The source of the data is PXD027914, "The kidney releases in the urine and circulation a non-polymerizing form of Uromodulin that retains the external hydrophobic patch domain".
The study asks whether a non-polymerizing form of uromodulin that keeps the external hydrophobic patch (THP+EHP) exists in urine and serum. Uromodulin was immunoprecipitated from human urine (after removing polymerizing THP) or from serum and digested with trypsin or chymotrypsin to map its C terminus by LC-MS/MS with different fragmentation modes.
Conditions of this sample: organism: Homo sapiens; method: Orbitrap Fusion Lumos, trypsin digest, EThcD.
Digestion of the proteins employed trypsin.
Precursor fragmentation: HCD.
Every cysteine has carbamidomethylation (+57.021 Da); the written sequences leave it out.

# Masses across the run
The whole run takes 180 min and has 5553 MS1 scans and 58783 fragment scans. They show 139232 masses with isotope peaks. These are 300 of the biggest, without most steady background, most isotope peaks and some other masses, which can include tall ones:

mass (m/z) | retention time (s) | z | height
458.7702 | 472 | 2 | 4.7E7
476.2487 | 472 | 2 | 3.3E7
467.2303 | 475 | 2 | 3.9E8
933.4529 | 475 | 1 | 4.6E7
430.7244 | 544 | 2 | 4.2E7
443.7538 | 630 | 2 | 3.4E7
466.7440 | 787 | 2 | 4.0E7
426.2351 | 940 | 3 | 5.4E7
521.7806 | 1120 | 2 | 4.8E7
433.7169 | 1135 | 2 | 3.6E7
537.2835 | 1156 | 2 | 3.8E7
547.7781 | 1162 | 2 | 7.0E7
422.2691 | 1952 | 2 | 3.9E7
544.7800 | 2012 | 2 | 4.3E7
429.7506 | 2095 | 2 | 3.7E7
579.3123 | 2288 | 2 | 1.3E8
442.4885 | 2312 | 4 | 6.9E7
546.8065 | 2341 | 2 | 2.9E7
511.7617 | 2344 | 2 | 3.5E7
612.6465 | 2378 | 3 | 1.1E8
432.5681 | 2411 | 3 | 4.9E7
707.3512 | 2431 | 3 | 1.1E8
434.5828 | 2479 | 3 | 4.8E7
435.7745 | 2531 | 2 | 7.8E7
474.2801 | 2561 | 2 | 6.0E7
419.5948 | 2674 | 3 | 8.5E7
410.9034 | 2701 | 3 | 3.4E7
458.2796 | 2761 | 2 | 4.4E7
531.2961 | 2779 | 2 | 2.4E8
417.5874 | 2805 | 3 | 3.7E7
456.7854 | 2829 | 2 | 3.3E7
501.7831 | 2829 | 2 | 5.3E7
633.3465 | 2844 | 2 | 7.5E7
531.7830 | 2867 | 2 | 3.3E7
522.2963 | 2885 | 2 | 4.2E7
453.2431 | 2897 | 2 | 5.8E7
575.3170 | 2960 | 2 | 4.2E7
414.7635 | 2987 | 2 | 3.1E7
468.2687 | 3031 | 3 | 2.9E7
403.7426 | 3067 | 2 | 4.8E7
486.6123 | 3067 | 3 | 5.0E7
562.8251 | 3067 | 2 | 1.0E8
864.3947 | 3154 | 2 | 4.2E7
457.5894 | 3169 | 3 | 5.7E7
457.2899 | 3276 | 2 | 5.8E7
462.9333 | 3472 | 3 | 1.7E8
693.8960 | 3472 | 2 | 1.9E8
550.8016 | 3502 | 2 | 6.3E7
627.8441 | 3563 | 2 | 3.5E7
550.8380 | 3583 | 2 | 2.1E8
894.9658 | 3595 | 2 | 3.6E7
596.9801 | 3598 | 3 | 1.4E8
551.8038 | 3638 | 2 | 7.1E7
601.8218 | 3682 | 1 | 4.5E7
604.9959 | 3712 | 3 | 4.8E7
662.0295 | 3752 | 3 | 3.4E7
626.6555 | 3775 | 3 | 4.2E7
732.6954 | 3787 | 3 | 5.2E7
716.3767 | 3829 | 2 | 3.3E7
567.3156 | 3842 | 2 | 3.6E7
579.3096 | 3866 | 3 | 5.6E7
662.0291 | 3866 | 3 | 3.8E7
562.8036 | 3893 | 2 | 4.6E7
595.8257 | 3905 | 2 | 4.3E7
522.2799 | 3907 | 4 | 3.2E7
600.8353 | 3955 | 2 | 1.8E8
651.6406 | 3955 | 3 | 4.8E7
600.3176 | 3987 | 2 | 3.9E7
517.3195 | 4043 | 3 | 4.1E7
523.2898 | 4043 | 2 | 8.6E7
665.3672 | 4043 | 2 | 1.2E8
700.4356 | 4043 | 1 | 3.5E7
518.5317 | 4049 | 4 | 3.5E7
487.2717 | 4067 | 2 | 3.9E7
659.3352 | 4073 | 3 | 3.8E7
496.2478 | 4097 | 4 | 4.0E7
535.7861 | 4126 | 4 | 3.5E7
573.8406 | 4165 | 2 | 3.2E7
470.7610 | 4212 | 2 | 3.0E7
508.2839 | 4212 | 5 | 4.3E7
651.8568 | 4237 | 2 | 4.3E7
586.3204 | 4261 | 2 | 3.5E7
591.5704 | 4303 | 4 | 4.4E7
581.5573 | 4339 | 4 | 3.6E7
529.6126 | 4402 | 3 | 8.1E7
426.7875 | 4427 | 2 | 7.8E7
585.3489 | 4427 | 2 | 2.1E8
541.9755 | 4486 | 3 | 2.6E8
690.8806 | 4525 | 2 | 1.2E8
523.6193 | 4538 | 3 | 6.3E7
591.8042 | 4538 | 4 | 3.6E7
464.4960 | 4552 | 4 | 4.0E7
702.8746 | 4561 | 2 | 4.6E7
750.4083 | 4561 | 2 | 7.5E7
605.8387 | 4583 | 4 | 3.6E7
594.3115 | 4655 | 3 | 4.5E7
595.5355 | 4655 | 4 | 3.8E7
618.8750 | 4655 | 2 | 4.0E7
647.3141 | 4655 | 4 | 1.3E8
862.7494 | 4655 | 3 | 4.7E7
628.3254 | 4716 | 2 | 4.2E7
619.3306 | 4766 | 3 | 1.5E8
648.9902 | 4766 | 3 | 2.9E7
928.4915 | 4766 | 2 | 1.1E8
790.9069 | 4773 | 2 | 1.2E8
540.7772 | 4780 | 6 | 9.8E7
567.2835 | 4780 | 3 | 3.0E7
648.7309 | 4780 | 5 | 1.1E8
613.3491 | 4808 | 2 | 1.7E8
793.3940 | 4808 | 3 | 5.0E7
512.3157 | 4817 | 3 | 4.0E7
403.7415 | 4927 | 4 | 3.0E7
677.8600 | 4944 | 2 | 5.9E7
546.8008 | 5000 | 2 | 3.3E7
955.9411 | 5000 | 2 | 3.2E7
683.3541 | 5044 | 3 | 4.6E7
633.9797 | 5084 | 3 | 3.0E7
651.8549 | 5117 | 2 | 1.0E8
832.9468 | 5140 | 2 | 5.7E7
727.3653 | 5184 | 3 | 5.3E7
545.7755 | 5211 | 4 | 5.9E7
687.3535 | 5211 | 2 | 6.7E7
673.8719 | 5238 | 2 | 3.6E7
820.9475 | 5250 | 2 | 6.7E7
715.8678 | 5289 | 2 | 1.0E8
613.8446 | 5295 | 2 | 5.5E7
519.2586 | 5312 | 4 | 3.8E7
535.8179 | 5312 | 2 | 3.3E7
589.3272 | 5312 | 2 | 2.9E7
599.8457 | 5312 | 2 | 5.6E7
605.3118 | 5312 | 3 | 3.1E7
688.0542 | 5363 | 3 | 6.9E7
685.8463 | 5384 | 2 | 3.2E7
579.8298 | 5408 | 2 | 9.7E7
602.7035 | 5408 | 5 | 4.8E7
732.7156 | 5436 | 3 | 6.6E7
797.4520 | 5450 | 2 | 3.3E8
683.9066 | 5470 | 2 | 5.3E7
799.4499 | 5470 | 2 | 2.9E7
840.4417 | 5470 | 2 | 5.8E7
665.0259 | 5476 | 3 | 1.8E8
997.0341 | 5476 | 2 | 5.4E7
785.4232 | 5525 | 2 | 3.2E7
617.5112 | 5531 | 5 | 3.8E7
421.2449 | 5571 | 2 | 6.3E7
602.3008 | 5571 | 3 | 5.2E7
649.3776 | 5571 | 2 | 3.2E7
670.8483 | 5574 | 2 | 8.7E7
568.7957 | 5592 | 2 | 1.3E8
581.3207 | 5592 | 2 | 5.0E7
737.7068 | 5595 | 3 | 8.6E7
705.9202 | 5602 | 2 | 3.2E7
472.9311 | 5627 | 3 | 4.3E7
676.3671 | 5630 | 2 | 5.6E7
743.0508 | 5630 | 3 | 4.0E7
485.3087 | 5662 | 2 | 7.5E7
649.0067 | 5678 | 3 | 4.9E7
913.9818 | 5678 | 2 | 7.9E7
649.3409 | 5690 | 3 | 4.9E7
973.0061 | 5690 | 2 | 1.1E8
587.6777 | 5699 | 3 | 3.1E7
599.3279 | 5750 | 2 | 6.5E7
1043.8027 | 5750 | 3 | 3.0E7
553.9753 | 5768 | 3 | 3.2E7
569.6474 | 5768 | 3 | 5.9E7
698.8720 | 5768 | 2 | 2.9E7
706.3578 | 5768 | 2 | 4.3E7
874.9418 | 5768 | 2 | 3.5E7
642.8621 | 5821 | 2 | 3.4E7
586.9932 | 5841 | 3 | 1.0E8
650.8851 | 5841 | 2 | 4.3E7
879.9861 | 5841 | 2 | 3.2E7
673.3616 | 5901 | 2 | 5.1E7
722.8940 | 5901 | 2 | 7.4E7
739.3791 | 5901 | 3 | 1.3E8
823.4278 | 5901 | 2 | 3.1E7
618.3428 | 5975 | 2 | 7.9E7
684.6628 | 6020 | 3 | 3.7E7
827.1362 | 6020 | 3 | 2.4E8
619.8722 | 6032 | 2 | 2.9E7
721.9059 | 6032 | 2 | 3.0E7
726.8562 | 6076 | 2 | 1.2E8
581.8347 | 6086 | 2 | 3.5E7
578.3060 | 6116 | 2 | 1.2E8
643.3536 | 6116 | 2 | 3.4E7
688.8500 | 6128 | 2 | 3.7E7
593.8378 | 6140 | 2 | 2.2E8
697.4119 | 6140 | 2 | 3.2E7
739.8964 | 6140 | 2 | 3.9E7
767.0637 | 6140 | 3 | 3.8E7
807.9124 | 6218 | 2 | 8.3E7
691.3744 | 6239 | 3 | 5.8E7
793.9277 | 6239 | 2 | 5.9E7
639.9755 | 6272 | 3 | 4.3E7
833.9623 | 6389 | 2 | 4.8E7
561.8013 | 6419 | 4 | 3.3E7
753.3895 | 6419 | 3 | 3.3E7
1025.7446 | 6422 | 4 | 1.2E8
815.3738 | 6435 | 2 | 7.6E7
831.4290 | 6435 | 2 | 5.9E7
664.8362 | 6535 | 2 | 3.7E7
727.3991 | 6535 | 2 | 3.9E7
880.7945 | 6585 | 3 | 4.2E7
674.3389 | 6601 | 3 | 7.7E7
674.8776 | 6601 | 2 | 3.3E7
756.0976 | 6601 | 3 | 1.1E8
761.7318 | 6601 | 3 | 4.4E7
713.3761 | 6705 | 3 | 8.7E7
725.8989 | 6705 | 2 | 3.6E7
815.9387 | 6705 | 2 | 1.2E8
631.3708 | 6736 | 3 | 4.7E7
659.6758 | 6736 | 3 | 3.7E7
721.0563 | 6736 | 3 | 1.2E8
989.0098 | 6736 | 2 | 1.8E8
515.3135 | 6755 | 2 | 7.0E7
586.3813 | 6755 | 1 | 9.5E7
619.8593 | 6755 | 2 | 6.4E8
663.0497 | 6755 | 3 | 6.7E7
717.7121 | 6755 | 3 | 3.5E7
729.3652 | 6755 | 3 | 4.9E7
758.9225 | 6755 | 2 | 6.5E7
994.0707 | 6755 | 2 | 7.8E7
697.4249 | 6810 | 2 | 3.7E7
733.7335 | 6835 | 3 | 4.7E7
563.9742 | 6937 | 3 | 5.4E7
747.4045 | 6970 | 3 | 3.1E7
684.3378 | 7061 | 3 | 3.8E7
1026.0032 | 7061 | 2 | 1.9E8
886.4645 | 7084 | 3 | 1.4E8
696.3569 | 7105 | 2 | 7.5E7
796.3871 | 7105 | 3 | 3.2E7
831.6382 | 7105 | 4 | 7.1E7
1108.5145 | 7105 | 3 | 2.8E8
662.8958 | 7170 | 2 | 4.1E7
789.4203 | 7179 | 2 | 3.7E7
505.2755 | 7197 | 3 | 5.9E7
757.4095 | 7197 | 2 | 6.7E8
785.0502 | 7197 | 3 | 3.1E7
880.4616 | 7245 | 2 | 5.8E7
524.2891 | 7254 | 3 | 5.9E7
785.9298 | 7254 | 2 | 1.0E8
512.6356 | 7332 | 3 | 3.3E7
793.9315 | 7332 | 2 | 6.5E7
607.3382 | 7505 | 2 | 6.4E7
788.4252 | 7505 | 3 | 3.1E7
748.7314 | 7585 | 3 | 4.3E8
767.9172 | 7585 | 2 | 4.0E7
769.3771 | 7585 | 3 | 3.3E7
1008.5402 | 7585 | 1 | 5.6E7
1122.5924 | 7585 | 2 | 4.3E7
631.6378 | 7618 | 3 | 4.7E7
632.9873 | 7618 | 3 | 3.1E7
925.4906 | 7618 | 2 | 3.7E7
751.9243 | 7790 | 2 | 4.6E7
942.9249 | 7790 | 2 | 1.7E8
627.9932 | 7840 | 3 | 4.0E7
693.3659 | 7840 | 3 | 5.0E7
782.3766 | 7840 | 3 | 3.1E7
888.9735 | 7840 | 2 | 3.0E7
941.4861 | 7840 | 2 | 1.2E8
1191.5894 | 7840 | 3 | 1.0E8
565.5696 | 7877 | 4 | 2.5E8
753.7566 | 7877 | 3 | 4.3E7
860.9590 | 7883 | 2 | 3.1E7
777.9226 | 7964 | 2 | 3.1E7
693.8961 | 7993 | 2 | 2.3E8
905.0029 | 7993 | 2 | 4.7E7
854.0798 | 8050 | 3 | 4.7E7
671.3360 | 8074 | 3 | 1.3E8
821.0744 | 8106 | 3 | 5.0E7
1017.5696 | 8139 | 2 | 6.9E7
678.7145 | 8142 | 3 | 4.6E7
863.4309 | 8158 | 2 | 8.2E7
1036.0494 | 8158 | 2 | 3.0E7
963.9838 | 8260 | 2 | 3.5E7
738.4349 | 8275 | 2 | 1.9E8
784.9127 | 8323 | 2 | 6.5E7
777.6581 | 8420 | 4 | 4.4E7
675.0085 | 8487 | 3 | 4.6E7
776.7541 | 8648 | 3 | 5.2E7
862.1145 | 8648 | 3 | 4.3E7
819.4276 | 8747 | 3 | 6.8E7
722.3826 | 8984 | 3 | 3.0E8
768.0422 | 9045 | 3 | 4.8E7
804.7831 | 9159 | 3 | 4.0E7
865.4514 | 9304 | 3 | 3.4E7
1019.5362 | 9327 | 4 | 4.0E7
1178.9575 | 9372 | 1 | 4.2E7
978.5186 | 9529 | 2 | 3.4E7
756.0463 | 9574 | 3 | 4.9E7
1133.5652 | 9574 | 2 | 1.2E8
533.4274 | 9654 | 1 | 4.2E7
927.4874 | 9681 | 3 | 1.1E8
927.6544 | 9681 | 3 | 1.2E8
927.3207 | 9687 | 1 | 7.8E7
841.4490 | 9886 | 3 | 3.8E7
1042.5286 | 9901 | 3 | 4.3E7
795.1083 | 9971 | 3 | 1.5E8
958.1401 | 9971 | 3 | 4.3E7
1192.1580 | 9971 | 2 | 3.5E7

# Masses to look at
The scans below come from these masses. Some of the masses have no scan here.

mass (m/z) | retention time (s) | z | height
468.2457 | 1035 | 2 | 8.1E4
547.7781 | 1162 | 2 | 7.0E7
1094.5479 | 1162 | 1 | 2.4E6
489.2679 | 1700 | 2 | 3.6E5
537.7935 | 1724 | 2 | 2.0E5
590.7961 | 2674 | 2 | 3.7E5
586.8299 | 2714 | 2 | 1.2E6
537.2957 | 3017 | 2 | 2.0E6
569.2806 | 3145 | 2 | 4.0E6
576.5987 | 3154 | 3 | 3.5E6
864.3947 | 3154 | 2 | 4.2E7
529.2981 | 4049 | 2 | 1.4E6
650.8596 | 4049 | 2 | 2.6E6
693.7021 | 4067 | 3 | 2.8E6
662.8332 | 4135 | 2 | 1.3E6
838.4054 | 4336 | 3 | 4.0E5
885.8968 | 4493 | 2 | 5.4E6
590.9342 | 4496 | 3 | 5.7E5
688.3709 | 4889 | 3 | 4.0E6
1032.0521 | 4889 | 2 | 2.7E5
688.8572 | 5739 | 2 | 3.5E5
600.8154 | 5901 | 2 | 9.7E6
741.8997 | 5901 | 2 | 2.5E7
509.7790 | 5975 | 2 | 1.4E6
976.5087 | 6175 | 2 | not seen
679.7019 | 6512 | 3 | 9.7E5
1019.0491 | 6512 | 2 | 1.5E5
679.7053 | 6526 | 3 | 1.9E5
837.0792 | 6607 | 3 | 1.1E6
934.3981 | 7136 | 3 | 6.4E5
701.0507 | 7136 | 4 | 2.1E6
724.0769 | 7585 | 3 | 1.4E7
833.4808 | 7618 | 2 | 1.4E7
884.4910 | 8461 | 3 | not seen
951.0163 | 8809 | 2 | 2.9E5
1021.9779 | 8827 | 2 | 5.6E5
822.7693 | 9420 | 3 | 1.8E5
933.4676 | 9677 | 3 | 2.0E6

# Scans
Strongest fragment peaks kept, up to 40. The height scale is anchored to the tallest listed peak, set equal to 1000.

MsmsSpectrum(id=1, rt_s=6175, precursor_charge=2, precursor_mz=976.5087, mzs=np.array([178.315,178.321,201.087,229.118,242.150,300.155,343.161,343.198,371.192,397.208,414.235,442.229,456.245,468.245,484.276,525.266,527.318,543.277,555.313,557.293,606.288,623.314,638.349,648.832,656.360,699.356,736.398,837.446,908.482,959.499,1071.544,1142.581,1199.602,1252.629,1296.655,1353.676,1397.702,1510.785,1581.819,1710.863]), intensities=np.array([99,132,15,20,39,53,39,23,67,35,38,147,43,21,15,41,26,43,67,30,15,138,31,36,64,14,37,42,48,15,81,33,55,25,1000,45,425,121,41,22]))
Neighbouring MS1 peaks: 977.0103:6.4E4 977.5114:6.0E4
ID: AAVEAITPGAYATLPYTSR
Certainty: very high, 99%
Explained peaks:
y5	623.314
y6	736.398
y7	837.446
y8	908.482
y9	1071.544
y10	1142.581
y11	1199.602
y12	1296.655
y12++	648.832
y13	1397.702
y13++	699.356
y14	1510.785
y15	1581.819
y16	1710.863
b3	242.150
b4	371.192
b5	442.229
b6	555.313
b7	656.360
y5-NH3	606.288
b7-H2O	638.349
a4	343.198
a5	414.235
a6	527.318
int EA	201.087
int VE	229.118
int AVE	300.155

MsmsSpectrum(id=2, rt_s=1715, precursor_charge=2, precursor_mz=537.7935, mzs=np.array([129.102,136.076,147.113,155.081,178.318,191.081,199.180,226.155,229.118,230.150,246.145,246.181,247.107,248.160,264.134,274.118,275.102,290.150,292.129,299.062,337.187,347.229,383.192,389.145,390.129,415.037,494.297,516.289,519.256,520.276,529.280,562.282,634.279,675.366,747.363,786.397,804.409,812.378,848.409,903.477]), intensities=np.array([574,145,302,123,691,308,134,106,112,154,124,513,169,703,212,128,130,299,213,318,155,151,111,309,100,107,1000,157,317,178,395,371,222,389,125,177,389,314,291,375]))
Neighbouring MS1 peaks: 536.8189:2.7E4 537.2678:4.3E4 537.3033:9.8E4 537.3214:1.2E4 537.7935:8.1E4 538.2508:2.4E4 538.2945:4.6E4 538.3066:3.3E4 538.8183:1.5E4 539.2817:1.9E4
ID: no reliable match

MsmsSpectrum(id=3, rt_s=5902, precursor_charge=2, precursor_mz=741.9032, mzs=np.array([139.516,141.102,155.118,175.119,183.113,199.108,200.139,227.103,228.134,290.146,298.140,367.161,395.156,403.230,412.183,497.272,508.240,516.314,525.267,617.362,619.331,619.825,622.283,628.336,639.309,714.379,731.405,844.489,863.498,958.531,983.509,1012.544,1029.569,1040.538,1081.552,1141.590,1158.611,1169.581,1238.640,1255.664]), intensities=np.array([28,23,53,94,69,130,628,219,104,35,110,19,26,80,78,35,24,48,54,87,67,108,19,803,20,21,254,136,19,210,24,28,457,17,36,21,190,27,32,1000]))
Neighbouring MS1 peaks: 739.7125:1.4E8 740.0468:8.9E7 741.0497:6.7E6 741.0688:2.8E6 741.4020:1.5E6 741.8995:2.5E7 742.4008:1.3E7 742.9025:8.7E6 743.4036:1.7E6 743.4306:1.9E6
ID: NIPEANLNTILDR
Certainty: very high, 99%
Explained peaks:
y1	175.119
y2	290.146
y3	403.230
y4	516.314
y5	617.362
y6	731.405
y7	844.489
y8	958.531
y9	1029.569
y10	1158.611
y11	1255.664
y11++	628.336
b2	228.134
b5	525.267
b6	639.309
y6-NH3	714.379
y9-NH3	1012.544
y10-NH3	1141.590
y11-NH3	1238.640
y11-H2O++	619.331
y11-NH3++	619.825
b5-NH3	508.240
b6-NH3	622.283
a2	200.139
a5	497.272
int PE-CO	199.108
int PE	227.103
int PEA	298.140
int PEAN	412.183

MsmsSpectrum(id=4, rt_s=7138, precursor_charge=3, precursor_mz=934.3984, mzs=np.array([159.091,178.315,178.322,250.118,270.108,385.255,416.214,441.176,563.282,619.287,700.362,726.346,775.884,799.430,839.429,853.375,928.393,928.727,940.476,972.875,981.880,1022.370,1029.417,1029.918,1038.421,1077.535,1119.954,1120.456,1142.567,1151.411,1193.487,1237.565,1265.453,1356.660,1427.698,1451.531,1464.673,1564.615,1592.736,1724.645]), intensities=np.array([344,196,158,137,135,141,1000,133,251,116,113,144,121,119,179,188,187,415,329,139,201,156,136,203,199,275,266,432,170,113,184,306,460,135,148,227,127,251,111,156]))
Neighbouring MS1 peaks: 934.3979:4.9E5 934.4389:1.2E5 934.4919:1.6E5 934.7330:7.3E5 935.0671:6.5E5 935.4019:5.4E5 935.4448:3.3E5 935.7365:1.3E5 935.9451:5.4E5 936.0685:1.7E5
ID: EDFEDRDDENWLCHTLYFPGDK
Certainty: very high, 99%
Explained peaks:
y4	416.214
y5	563.282
y6	726.346
y7	839.429
y8	940.476
y9	1077.535
y10	1237.565
y10++	619.287
b8	1022.370
b9	1151.411
b10	1265.453
b11	1451.531
b12	1564.615
b13	1724.645
b15++	981.880
b16++	1038.421
b17++	1119.954
b18++	1193.487
b15-H2O++	972.875
b16-H2O++	1029.417
b16-NH3++	1029.918
precursor-H2O+++	928.393
precursor-NH3+++	928.727
int PGD	270.108
imm(W)	159.091
b17++ 13C	1120.456

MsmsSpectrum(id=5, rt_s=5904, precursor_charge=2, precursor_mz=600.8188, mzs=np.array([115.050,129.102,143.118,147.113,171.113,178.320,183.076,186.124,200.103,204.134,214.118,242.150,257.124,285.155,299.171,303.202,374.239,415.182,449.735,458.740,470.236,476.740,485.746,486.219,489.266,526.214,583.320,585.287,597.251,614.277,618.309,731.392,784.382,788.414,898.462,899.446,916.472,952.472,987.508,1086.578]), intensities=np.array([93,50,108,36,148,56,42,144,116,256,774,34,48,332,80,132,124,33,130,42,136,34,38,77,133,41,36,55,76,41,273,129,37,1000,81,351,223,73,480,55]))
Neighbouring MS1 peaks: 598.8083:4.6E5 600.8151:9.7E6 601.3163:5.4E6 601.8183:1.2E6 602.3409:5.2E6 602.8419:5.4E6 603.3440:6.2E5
ID: no peptide assigned

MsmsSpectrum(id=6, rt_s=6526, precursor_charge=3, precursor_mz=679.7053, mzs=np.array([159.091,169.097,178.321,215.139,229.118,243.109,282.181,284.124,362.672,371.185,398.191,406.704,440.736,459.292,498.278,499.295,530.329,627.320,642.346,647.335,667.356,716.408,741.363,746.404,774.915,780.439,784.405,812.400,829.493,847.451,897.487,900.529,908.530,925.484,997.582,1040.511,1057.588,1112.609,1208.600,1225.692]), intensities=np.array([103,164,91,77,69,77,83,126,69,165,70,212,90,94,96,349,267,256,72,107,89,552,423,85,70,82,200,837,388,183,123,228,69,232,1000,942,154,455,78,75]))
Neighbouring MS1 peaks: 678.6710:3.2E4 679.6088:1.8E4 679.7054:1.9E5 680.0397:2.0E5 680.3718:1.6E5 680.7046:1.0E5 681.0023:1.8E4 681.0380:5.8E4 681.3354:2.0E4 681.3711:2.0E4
ID: VRGNAENALDPALWAQLAK
Certainty: high, 90%
Explained peaks:
y4	459.292
y5	530.329
y6	716.408
y7	829.493
y8	900.529
y9	997.582
y9++	499.295
y10	1112.609
y11	1225.692
b5	498.278
b6	627.320
b7	741.363
b7++	371.185
b8	812.400
b8++	406.704
b9	925.484
b10	1040.511
b12	1208.600
b7-NH3++	362.672
b8-NH3++	398.191
a8	784.405
a9	897.487
int PA	169.097
int LD	229.118
int GNA	243.109
int PAL	282.181
int DPA	284.124
int PALWAQ	667.356
imm(W)	159.091

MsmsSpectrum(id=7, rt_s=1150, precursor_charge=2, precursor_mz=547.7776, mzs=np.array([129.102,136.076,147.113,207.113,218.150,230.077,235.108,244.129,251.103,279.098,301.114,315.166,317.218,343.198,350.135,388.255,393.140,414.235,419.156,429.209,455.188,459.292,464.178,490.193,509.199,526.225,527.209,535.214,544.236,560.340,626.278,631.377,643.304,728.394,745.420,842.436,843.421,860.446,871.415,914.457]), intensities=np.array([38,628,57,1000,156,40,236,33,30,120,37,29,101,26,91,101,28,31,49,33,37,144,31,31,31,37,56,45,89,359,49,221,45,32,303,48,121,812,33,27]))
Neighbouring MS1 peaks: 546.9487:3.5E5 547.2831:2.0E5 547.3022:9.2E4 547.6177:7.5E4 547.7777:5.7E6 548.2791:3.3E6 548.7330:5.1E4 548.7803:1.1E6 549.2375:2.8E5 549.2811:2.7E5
ID: AYDNATAAVAK
Certainty: very high, 99%
Explained peaks:
y1	147.113
y2	218.150
y3	317.218
y4	388.255
y5	459.292
y6	560.340
y7	631.377
y8	745.420
y9	860.446
b2	235.108
b3	350.135
b4	464.178
b5	535.214
y1-H2O	129.102
y8-NH3	728.394
y9-H2O	842.436
y9-NH3	843.421
a2	207.113
int DN	230.077
int ATA	244.129
int YD-CO	251.103
int YD	279.098
int DNA	301.114
int ATAA	315.166
int TAAV	343.198
int YDN	393.140
imm(Y)	136.076

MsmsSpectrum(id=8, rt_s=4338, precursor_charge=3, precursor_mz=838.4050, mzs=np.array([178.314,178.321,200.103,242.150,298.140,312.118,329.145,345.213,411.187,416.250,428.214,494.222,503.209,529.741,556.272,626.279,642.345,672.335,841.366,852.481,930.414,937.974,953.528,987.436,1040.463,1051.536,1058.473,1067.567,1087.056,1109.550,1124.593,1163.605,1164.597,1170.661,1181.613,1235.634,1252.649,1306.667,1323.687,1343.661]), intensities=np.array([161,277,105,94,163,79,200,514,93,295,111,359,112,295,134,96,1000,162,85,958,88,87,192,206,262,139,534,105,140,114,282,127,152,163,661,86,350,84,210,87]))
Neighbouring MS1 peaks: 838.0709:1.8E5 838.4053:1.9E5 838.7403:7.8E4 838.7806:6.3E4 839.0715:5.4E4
ID: no reliable match
A peptide near this m/z would explain some peaks: QAEVQSSEAGAMAAGGNTPLPEAPTK (3+), giving b2 200.103, b3 329.145, y3 345.213, y4 416.250, b4 428.214, b5 556.272, y6 642.345, y8 852.481, b9 930.414, y9 953.528, b10 987.436, b11 1058.473, y10 1067.567, y11 1124.593, y12 1181.613, y13 1252.649, y14 1323.687

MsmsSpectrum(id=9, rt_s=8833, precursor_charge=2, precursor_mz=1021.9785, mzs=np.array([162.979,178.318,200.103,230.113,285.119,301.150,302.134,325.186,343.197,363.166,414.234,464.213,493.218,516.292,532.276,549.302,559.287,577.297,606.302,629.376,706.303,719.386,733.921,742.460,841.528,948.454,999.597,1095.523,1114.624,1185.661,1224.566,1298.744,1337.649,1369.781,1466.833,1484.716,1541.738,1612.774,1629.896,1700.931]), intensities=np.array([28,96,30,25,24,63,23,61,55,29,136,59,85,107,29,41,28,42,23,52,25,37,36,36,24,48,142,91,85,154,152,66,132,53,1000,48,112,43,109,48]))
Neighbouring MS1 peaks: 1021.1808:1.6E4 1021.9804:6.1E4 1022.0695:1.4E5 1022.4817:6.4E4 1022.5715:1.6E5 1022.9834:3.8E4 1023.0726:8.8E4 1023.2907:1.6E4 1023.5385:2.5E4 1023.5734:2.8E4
ID: SDVEAGFIEFNDLIGTCR
Certainty: very high, 99%
Explained peaks:
y4	493.218
y5	606.302
y6	719.386
y8	948.454
y9	1095.523
y10	1224.566
y11	1337.649
y12	1484.716
y13	1541.738
y14	1612.774
b3	302.134
b7	706.303
Probably co-isolated: ITQAYPALADGTVLLPFPR (2+), giving b3 343.197, b4 414.234, y4 516.292, b5 577.297, y5 629.376, y6 742.460, y7 841.528, y9 999.597, y10 1114.624, y11 1185.661, y12 1298.744, y13 1369.781, y14 1466.833, y15 1629.896, y16 1700.931

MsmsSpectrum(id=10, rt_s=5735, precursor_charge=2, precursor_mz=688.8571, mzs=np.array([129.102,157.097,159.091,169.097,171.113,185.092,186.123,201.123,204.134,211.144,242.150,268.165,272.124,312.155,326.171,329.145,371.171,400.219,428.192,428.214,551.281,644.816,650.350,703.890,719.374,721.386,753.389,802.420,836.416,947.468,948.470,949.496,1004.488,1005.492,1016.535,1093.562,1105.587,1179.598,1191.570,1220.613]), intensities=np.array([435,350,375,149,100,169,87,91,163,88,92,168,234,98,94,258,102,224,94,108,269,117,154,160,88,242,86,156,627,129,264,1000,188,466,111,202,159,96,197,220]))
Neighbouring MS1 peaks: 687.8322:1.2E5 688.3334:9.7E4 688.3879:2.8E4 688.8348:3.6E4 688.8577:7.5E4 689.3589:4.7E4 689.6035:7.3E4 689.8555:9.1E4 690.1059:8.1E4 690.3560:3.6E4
ID: GVDGVIDAVGFEAK
Certainty: very high, 99%
Explained peaks:
y5	551.281
y6	650.350
y7	721.386
y8	836.416
y9	949.496
y11	1105.587
y12	1220.613
b2	157.097
b3	272.124
b4	329.145
b5	428.214
y2-NH3	201.123
a2	129.102
a5	400.219
int AV	171.113
Probably co-isolated: SPWGPMGMVVEGK (2+), giving b2 185.092, y2 204.134, b3 371.171, b4 428.192, y7 719.374, y9 947.468, y10 1004.488

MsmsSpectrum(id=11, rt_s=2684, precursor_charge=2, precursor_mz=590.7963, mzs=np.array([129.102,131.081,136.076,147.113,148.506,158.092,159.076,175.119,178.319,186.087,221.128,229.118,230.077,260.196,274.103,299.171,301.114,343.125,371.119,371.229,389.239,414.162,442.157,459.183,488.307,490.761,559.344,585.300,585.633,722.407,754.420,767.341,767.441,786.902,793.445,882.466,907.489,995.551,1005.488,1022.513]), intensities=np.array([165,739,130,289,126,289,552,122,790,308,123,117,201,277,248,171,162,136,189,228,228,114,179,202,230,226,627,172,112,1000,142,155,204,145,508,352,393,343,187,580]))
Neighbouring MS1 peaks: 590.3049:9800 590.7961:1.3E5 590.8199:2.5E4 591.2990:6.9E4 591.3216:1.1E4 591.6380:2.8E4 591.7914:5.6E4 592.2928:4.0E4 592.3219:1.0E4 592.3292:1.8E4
ID: SADNAYAVELK
Certainty: very high, 99%
Explained peaks:
y1	147.113
y2	260.196
y3	389.239
y4	488.307
y5	559.344
y6	722.407
y7	793.445
y8	907.489
y9	1022.513
b2	159.076
b3	274.103
b5	459.183
y1-H2O	129.102
y3-H2O	371.229
y9-NH3	1005.488
b4-NH3	371.119
b5-NH3	442.157
a2	131.081
int NA-CO	158.092
int NA	186.087
int VE	229.118
int DN	230.077
int ADN	301.114
imm(Y)	136.076

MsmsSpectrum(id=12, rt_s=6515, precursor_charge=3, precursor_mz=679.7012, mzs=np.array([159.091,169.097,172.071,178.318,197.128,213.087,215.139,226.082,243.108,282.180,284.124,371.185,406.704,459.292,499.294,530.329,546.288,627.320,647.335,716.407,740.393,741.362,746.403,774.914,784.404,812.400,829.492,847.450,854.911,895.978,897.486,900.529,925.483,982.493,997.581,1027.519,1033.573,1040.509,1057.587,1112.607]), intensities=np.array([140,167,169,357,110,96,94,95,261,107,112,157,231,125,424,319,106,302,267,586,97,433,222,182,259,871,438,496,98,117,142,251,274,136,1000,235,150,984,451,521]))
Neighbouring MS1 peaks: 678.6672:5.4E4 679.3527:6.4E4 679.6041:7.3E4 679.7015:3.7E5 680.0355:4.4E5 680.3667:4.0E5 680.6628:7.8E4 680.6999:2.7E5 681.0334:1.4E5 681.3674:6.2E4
The same precursor as scan 6 and at about the same time. The peaks in common include that scan's y4, y5, y6, y7, y8, y9, y9++ and y10.
ID: VRGNAENALDPALWAQLAK
Certainty: very high, 99%
Explained peaks:
y4	459.292
y5	530.329
y6	716.407
y7	829.492
y8	900.529
y9	997.581
y9++	499.294
y10	1112.607
b6	627.320
b7	741.362
b7++	371.185
b8	812.400
b8++	406.704
b9	925.483
b10	1040.509
a8	784.404
a9	897.486
int PA	169.097
int GN	172.071
int DP	213.087
int GNA	243.108
int PAL	282.180
int DPA	284.124
imm(W)	159.091

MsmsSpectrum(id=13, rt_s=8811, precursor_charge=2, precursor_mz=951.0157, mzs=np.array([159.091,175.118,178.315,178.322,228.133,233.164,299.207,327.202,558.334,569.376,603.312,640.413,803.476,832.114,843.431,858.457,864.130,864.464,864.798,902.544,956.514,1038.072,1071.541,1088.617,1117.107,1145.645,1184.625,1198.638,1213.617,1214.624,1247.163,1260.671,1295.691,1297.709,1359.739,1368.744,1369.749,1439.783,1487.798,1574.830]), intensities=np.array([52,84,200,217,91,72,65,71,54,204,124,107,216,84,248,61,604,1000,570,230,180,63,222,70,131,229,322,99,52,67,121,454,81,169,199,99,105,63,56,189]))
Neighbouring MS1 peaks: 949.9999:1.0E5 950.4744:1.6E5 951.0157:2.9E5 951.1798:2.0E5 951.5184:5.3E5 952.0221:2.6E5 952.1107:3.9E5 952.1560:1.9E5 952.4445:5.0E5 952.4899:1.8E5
ID: GIGVSQVDGWVYAPLALR
Certainty: very high, 99%
Explained peaks:
y1	175.118
y5	569.376
y6	640.413
y7	803.476
y8	902.544
y9	1088.617
y10	1145.645
y11	1260.671
y12	1359.739
y13	1487.798
y14	1574.830
b3	228.133
b4	327.202
a4	299.207
imm(W)	159.091

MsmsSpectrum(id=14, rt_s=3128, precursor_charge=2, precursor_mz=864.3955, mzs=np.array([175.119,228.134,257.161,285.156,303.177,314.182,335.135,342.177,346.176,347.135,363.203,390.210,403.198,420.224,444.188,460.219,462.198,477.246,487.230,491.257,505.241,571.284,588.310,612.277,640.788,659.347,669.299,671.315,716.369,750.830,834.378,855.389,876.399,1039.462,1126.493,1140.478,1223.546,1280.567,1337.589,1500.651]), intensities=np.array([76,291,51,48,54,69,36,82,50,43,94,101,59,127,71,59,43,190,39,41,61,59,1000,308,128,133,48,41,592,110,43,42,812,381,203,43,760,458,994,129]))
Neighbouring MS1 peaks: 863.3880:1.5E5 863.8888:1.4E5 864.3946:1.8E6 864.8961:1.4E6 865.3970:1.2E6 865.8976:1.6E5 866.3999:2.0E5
ID: GGLYGGPSYCGAPTSQR
Certainty: very high, 99%
Explained peaks:
y1	175.119
y2	303.177
y3	390.210
y4	491.257
y5	588.310
y6	659.347
y7	716.369
y8	876.399
y9	1039.462
y10	1126.493
y11	1223.546
y11++	612.277
y12	1280.567
y12++	640.788
y13	1337.589
y13++	669.299
y14	1500.651
y14++	750.830
b3	228.134
b6	505.241
b12	1140.478
y5-NH3	571.284
b6-H2O	487.230
b8-H2O	671.315
b9-H2O	834.378
a6	477.246
precursor-H2O++	855.389

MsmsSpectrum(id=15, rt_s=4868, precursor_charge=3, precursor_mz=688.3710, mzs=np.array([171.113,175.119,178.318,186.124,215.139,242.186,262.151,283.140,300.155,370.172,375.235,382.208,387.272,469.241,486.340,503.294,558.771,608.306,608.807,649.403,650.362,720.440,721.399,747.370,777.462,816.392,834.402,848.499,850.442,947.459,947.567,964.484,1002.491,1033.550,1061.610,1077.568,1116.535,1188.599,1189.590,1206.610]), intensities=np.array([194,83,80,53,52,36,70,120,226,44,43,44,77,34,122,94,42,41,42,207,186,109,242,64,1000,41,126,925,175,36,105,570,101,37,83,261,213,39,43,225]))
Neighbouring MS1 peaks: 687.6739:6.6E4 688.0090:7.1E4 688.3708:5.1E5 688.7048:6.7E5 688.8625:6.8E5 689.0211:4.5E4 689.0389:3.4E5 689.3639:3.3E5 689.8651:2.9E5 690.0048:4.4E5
ID: LKESTGMSPANVAGAYVIVR
Certainty: very high, 99%
Explained peaks:
y1	175.119
y3	387.272
y4	486.340
y5	649.403
y6	720.440
y7	777.462
y8	848.499
y9	947.567
y10	1061.610
b2	242.186
b7	747.370
b8	834.402
b10	1002.491
b11	1116.535
b11++	558.771
b12++	608.306
y13-NH3++	650.362
b6-NH3++	300.155
b8-H2O	816.392
int PAN	283.140
int SPAN	370.172
int PANV	382.208
b12++ 13C	608.807
Probably co-isolated: AVEINEAFQISR (2+), giving b2 171.113, y2 262.151, y3 375.235, y4 503.294, y6 721.399, y7 850.442, y8 964.484, y9 1077.568, y10 1206.610

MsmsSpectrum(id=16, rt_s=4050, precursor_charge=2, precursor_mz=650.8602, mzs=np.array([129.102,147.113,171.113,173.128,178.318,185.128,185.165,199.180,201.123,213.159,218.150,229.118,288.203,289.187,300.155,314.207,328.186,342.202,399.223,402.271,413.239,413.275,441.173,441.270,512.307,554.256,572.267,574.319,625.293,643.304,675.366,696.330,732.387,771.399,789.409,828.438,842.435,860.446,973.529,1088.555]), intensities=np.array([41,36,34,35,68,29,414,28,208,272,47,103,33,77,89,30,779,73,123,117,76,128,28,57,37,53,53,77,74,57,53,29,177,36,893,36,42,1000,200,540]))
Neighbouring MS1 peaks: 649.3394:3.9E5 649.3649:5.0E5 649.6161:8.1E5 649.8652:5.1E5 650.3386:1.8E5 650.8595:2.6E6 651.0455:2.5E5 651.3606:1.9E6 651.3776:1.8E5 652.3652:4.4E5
ID: VLDIAGGTGDLAAK
Certainty: very high, 99%
Explained peaks:
y1	147.113
y2	218.150
y3	289.187
y4	402.271
y6	574.319
y7	675.366
y8	732.387
y9	789.409
y10	860.446
y11	973.529
y12	1088.555
b2	213.159
b3	328.186
b4	441.270
b5	512.307
y1-H2O	129.102
y2-NH3	201.123
y9-H2O	771.399
y10-H2O	842.435
a2	185.165
a4	413.275
int IA	185.128
int LD	229.118
int DIA	300.155
int LDI	342.202
int LDIA	413.239

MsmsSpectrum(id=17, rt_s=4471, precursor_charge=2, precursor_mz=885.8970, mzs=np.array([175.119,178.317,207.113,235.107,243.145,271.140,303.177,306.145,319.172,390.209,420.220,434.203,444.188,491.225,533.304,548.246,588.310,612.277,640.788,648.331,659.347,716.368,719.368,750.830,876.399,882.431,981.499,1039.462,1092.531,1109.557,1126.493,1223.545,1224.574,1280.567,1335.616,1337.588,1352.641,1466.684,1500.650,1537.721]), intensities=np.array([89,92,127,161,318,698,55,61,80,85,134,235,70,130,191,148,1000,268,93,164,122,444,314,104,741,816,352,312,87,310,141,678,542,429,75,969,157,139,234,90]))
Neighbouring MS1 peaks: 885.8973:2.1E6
Against scan 14, the neutral mass is about 43.00 Da heavier. Recurring here: scan 14's y10, y11, y11++, y12, y12++, y13, y14 and y14++. Moved by the same mass: scan 14's b3 to 271.140, b6 to 548.246.
ID: [Carbamyl]-GGLYGGPSYCGAPTSQR
Certainty: high, 85%
Explained peaks:
y1	175.119
y2	303.177
y3	390.209
y5	588.310
y6	659.347
y7	716.368
y8	876.399
y9	1039.462
y10	1126.493
y11	1223.545
y11++	612.277
y12	1280.567
y12++	640.788
y13	1337.588
y14	1500.650
y14++	750.830
b3	271.140
b4	434.203
b5	491.225
b6	548.246
a3	243.145

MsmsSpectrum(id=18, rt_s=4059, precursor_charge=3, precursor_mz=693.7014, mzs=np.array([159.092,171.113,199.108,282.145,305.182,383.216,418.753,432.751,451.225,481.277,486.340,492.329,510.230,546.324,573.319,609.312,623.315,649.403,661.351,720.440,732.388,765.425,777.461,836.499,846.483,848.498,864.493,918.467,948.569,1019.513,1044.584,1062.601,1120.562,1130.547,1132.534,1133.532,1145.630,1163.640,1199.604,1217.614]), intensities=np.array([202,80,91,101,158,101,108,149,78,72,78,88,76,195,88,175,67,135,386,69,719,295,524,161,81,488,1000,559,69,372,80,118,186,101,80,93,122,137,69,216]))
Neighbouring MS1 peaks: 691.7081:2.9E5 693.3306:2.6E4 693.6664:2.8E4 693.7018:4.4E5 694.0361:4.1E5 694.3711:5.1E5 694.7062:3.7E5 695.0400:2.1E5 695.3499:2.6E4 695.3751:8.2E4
Compared with scan 15, this peptide measures about 15.99 Da heavier. Shared peaks include that scan's y4, y5, y6, y7 and y8. Moved by the same mass: scan 15's b11 to 1132.534.
ID: LKESTGM[Oxidation]SPANVAGAYVIVR
Certainty: high, 90%
Explained peaks:
y4	486.340
y5	649.403
y6	720.440
y7	777.461
y8	848.498
y14++	732.388
b11	1132.534
y10-NH3	1044.584
b11 13C	1133.532
Probably co-isolated: KLLHGSEVPTTWADLQTGK (3+), giving y3 305.182, b4 492.329, y5 546.324, y6 661.351, b7 765.425, b8 864.493, y8 918.467, y9 1019.513, b10 1062.601, y10 1120.562, b11 1163.640, y11 1217.614

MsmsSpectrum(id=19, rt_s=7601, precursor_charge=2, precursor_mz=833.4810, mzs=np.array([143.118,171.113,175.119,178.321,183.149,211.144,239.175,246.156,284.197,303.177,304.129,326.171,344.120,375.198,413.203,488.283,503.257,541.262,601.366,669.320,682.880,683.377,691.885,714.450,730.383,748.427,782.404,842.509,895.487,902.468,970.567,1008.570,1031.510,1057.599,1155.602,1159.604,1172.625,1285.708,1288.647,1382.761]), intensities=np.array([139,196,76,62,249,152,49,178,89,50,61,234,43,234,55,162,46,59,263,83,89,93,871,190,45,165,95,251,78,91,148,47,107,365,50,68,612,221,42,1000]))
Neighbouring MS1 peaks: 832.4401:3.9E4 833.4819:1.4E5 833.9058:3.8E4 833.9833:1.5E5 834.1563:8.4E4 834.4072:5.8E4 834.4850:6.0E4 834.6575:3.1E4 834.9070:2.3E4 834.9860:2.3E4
ID: GILPLDSQQILIEAR
Certainty: very high, 99%
Explained peaks:
y1	175.119
y2	246.156
y3	375.198
y4	488.283
y5	601.366
y6	714.450
y7	842.509
y8	970.567
y9	1057.599
y10	1172.625
y11	1285.708
y12	1382.761
y12++	691.885
y13++	748.427
b2	171.113
b3	284.197
y10-NH3	1155.602
y12-H2O++	682.880
y12-NH3++	683.377
a2	143.118
int LP-CO	183.149
int LP	211.144
int PLD	326.171
int PLDS	413.203
int PLDSQ	541.262
int PLDSQQ	669.320
Probably co-isolated: SSFFDQVTVKDDELQAAYEKETANLAEQR (4+), giving y2 303.177, y4 503.257, y6 730.383, y8 902.468, y9 1031.510, y10 1159.604, y11 1288.647

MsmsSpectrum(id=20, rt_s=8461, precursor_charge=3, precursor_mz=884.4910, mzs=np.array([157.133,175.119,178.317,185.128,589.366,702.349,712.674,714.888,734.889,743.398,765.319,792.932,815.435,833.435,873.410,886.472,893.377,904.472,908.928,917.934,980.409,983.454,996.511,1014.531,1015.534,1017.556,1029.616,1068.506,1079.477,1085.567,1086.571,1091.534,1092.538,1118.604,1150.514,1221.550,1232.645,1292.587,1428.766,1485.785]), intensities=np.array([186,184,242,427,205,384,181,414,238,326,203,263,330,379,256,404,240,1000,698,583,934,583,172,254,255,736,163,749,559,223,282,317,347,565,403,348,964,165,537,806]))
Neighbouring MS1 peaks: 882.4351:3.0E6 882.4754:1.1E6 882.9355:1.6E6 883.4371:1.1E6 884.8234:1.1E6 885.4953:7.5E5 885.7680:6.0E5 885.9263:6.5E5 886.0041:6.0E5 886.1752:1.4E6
ID: LKPLVSQVYPLEQAAQAINDLGQR
Certainty: high, 90%
Explained peaks:
y1	175.119
y6	702.349
y7	815.435
y8	886.472
y9	1014.531
y10	1085.567
y9-H2O	996.511
y9 13C	1015.534
y10 13C	1086.571
Probably co-isolated: ALVGPVNTLAEDLSTLR (2+), giving b2 185.128, y5 589.366, y7 833.435, y8 904.472, y9 1017.556, y10 1118.604, y11 1232.645, y13 1428.766, y14 1485.785

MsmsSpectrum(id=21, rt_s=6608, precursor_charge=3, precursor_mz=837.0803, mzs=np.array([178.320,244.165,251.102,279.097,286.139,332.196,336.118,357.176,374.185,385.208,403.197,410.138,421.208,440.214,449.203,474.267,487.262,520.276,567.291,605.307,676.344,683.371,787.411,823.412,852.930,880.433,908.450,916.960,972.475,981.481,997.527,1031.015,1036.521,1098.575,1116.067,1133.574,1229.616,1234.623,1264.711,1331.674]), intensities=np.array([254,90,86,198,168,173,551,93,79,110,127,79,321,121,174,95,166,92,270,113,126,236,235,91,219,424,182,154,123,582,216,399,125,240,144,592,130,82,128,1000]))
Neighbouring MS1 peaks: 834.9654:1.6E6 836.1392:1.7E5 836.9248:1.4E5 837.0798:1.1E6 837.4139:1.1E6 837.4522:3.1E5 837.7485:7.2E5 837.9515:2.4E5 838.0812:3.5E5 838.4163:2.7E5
ID: YDGLVEQMGGKPTPGVGFAMGIER
Certainty: very high, 99%
Explained peaks:
y4	474.267
y5	605.307
y6	676.344
y7	823.412
y8	880.433
y10	1036.521
y11	1133.574
y11++	567.291
y12	1234.623
y13	1331.674
y16++	787.411
y17++	852.930
y18++	916.960
y19++	981.481
y20++	1031.015
y22++	1116.067
b2	279.097
b3	336.118
b4	449.203
y19-H2O++	972.475
a2	251.102
a4	421.208
int DGL	286.139
int VEQ	357.176
int MGGK	374.185
int DGLV	385.208

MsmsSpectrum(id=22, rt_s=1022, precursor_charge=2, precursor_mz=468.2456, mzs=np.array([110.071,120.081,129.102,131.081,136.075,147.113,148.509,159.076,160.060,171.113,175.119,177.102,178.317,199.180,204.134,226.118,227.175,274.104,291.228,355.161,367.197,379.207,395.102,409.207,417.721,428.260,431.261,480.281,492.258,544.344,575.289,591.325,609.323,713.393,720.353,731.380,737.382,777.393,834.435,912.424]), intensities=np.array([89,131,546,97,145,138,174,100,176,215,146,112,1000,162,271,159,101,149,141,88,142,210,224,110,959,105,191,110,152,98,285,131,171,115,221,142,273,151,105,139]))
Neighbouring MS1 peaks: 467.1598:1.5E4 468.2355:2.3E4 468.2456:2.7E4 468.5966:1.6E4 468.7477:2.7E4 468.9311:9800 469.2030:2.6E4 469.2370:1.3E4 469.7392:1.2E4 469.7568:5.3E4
ID: TPQELYGK
Certainty: very high, 99%
Explained peaks:
y1	147.113
y2	204.134
y3	367.197
y4	480.281
y5	609.323
y6	737.382
y7	834.435
y7++	417.721
y1-H2O	129.102
y6-NH3	720.353
y7-NH3++	409.207
a2	171.113
int PQE	355.161
imm(Y)	136.075

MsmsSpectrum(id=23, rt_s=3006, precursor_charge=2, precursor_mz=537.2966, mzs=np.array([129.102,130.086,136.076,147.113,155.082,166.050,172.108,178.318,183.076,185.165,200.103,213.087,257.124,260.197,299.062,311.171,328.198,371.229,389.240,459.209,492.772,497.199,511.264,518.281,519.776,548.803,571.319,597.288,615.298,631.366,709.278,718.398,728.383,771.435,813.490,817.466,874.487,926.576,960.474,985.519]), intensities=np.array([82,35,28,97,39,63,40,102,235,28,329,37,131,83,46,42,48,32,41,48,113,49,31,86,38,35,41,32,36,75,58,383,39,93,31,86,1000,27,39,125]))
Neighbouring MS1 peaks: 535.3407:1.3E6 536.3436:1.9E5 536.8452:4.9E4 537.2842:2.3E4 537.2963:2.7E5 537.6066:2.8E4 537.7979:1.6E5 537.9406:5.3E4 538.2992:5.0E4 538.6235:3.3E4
ID: AQGVSLEELK
Certainty: very high, 99%
Explained peaks:
y1	147.113
y2	260.197
y3	389.240
y4	518.281
y5	631.366
y6	718.398
y7	817.466
y8	874.487
b2	200.103
b3	257.124
y1-H2O	129.102
y1-NH3	130.086
y3-H2O	371.229
y9-NH3	985.519
y9-H2O++	492.772
b2-NH3	183.076
a2	172.108
int SLEE	459.209

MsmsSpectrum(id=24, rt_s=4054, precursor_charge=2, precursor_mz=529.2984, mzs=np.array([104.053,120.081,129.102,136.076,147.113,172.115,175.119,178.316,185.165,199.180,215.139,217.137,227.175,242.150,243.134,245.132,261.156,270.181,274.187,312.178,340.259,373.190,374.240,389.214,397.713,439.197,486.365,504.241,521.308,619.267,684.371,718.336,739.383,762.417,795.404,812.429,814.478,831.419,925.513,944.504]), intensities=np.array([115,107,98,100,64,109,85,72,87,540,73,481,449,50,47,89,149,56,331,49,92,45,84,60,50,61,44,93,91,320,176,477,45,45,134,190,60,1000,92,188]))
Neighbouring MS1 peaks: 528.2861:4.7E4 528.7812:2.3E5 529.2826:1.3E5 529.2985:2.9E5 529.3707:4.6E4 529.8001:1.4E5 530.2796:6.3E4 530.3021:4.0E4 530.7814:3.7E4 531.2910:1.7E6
ID: ILLVDDDVR
Certainty: low, 50%
Lower-ranked matches: LLLVDDDVR [low, 50%]
I/L variants: identical fragment masses.
Explained peaks (first sequence):
y1	175.119
y2	274.187
y3	389.214
y4	504.241
y5	619.267
y6	718.336
y7	831.419
y8	944.504
b2	227.175
b3	340.259
a2	199.180

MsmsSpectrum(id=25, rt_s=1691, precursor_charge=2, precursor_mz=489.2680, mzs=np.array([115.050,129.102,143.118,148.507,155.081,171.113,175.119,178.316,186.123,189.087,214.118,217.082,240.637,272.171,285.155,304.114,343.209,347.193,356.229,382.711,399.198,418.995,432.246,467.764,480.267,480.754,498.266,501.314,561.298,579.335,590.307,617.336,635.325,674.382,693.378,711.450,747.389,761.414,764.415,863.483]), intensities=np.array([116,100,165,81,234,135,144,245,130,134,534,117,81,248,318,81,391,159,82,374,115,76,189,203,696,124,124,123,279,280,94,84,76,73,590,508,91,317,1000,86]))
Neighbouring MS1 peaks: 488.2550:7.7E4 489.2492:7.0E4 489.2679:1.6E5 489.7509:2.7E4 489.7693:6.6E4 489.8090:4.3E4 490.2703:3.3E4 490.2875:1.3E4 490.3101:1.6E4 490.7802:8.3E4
ID: [Carbamyl]-AVANVHAPR
Certainty: high, 90%
Explained peaks:
y1	175.119
y2	272.171
y3	343.209
y4	480.267
y4++	240.637
y5	579.335
y6	693.378
y6++	347.193
y7	764.415
y7++	382.711
y8	863.483
y8++	432.246
b1	115.050
b2	214.118
b3	285.155
b4	399.198
b5	498.266
b6	635.325
y7-NH3	747.389
a2	186.123
precursor-NH3++	480.754
int VA-CO	143.118
int VA	171.113

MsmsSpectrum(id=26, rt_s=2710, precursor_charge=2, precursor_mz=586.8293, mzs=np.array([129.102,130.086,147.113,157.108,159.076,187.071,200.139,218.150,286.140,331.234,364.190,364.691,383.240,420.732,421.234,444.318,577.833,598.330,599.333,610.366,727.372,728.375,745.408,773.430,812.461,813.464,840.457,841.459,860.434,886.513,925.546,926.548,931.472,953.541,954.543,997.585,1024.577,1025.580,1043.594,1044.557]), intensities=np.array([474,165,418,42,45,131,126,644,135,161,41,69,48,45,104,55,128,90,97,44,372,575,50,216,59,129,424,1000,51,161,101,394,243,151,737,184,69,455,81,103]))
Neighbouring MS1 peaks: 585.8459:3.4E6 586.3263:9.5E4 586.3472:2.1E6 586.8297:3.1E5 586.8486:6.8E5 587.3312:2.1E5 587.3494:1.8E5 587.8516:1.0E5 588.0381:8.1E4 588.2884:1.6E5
ID: KLADIDADLAK
Certainty: very high, 99%
Explained peaks:
y1	147.113
y2	218.150
y3	331.234
y7	745.408
y8	860.434
y9	931.472
y10	1044.557
y1-H2O	129.102
y1-NH3	130.086
y2-H2O	200.139
y7-NH3	728.375
y7-NH3++	364.691
Probably co-isolated: RQALEELIAK (2+), giving y4 444.318, b5 598.330, b6 727.372, b7 840.457, b8 953.541, b9 1024.577

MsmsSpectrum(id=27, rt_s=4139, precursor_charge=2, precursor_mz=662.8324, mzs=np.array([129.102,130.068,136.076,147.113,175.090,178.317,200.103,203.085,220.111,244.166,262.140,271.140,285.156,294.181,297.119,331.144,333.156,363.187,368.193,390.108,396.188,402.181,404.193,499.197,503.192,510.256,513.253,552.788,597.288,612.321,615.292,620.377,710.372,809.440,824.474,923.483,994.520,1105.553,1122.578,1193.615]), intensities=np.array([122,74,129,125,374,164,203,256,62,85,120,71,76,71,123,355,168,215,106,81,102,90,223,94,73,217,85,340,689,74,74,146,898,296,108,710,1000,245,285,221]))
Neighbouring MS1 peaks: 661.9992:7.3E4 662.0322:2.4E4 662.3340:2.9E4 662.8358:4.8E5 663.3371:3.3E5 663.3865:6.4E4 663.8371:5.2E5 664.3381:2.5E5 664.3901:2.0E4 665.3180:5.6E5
ID: MAQANVLSFTDK
Certainty: very high, 99%
Explained peaks:
y1	147.113
y2	262.140
y3	363.187
y4	510.256
y5	597.288
y6	710.372
y7	809.440
y8	923.483
y9	994.520
y10	1122.578
y11	1193.615
b2	203.085
b3	331.144
b4	402.181
b6	615.292
y1-H2O	129.102
y10-NH3	1105.553
y10-H2O++	552.788
b5-NH3	499.197
a2	175.090
int AQ	200.103
int AQA	271.140
int ANV	285.156

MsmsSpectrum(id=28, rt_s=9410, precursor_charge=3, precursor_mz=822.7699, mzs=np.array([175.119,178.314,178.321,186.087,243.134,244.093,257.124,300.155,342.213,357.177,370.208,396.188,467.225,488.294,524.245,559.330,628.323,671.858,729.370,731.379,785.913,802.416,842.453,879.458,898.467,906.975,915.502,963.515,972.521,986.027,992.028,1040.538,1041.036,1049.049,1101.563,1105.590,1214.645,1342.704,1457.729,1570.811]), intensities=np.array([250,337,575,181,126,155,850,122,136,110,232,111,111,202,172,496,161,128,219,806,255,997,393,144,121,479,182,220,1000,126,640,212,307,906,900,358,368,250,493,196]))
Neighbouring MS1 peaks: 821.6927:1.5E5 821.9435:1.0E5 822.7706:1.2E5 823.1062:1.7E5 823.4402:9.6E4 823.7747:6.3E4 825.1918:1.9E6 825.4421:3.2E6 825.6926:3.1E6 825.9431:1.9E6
ID: AGQLNGLELLDQLEGLAGDAGAGKR
Certainty: very high, 99%
Explained peaks:
y1	175.119
y5	488.294
y6	559.330
y8	731.379
y9	802.416
y10	915.502
y11	972.521
y12	1101.563
y13	1214.645
y14	1342.704
y14++	671.858
y15	1457.729
y15++	729.370
y16	1570.811
y16++	785.913
y17++	842.453
y18++	906.975
y19++	963.515
y20++	992.028
y21++	1049.049
y22++	1105.590
b3	257.124
b4	370.208
y10-NH3	898.467
y21-NH3++	1040.538
b5-NH3	467.225
b6-NH3	524.245
b9-NH3	879.458
a4	342.213
int GQ	186.087
int LE	243.134
int DQ	244.093
int GLE	300.155
int LDQ	357.177
y21-NH3++ 13C	1041.036

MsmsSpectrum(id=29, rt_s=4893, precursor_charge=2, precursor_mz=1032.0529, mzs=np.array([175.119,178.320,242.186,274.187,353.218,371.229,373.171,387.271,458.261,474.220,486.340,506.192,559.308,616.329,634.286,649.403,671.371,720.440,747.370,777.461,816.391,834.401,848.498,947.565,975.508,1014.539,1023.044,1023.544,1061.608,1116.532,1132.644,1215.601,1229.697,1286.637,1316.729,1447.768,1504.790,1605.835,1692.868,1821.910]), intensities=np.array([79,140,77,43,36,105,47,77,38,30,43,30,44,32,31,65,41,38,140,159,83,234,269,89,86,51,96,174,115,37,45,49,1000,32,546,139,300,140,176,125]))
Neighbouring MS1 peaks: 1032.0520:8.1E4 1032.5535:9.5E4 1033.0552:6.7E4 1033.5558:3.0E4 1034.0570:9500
The same neutral mass as scan 15, at another charge and at about the same time. Shared peaks include scan 15's y3, y4, y5, y6, y7, y8, y9 and y10.
ID: LKESTGMSPANVAGAYVIVR
Certainty: very high, 99%
Explained peaks:
y1	175.119
y2	274.187
y3	387.271
y4	486.340
y5	649.403
y6	720.440
y7	777.461
y8	848.498
y9	947.565
y10	1061.608
y11	1132.644
y12	1229.697
y13	1316.729
y14	1447.768
y15	1504.790
y16	1605.835
y17	1692.868
y18	1821.910
y19++	975.508
b2	242.186
b3	371.229
b4	458.261
b5	559.308
b6	616.329
b7	747.370
b8	834.401
b11	1116.532
b12	1215.601
b13	1286.637
b3-H2O	353.218
b8-H2O	816.391
precursor-H2O++	1023.044
precursor-NH3++	1023.544

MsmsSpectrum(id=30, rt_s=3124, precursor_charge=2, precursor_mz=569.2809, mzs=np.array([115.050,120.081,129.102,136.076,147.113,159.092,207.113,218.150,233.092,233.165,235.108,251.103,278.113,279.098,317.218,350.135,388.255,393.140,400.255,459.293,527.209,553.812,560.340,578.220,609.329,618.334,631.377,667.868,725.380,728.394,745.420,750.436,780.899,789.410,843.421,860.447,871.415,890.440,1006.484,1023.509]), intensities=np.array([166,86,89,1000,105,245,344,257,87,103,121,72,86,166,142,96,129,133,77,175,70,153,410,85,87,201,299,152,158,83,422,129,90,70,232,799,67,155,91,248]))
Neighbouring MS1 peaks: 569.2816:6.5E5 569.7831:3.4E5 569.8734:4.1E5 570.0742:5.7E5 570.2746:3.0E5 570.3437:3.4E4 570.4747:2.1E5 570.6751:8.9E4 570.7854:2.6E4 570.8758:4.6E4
Relative to scan 7, the neutral mass is about 43.01 Da heavier. Shared peaks include that scan's y2, y3, y4, y5, y6, y7, y8 and y9. Shifted by that mass: scan 7's b2 to 278.113, b3 to 393.140, b5 to 578.220.
ID: [Carbamyl]-AYDNATAAVAK
Certainty: high, 90%
Explained peaks:
y1	147.113
y2	218.150
y3	317.218
y4	388.255
y5	459.293
y6	560.340
y7	631.377
y8	745.420
y9	860.447
y10	1023.509
b1	115.050
b2	278.113
b3	393.140
b5	578.220
y1-H2O	129.102
y8-NH3	728.394
y9-NH3	843.421
y10-NH3	1006.484
int YD-CO	251.103
int YD	279.098
imm(Y)	136.076

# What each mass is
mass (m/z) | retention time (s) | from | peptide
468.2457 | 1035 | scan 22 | TPQELYGK
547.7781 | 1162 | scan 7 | AYDNATAAVAK
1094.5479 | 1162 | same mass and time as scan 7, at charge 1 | AYDNATAAVAK
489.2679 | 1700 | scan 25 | [Carbamyl]-AVANVHAPR
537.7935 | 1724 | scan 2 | unassigned
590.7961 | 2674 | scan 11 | SADNAYAVELK
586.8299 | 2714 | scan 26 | KLADIDADLAK
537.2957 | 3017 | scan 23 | AQGVSLEELK
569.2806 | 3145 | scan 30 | [Carbamyl]-AYDNATAAVAK
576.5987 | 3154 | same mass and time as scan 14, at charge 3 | GGLYGGPSYCGAPTSQR
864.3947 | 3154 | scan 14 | GGLYGGPSYCGAPTSQR
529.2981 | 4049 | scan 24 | ILLVDDDVR (I or L uncertain)
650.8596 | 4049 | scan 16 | VLDIAGGTGDLAAK
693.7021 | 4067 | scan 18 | LKESTGM[Oxidation]SPANVAGAYVIVR
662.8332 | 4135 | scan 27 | MAQANVLSFTDK
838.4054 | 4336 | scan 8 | unassigned
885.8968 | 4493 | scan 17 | [Carbamyl]-GGLYGGPSYCGAPTSQR
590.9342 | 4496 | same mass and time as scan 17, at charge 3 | [Carbamyl]-GGLYGGPSYCGAPTSQR
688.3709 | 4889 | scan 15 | LKESTGMSPANVAGAYVIVR
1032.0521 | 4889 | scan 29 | LKESTGMSPANVAGAYVIVR
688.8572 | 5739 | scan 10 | GVDGVIDAVGFEAK
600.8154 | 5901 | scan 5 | unassigned
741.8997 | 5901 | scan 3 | NIPEANLNTILDR
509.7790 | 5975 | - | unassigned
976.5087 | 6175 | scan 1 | AAVEAITPGAYATLPYTSR
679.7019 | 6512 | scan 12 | VRGNAENALDPALWAQLAK
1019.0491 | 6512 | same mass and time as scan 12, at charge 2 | VRGNAENALDPALWAQLAK
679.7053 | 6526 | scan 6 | VRGNAENALDPALWAQLAK
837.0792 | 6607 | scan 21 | YDGLVEQMGGKPTPGVGFAMGIER
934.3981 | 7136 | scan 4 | EDFEDRDDENWLCHTLYFPGDK
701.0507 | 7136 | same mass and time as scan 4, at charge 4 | EDFEDRDDENWLCHTLYFPGDK
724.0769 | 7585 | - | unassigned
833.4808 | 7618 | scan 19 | GILPLDSQQILIEAR
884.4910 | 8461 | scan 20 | LKPLVSQVYPLEQAAQAINDLGQR
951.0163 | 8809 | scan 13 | GIGVSQVDGWVYAPLALR
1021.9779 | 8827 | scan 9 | SDVEAGFIEFNDLIGTCR
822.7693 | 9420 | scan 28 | AGQLNGLELLDQLEGLAGDAGAGKR
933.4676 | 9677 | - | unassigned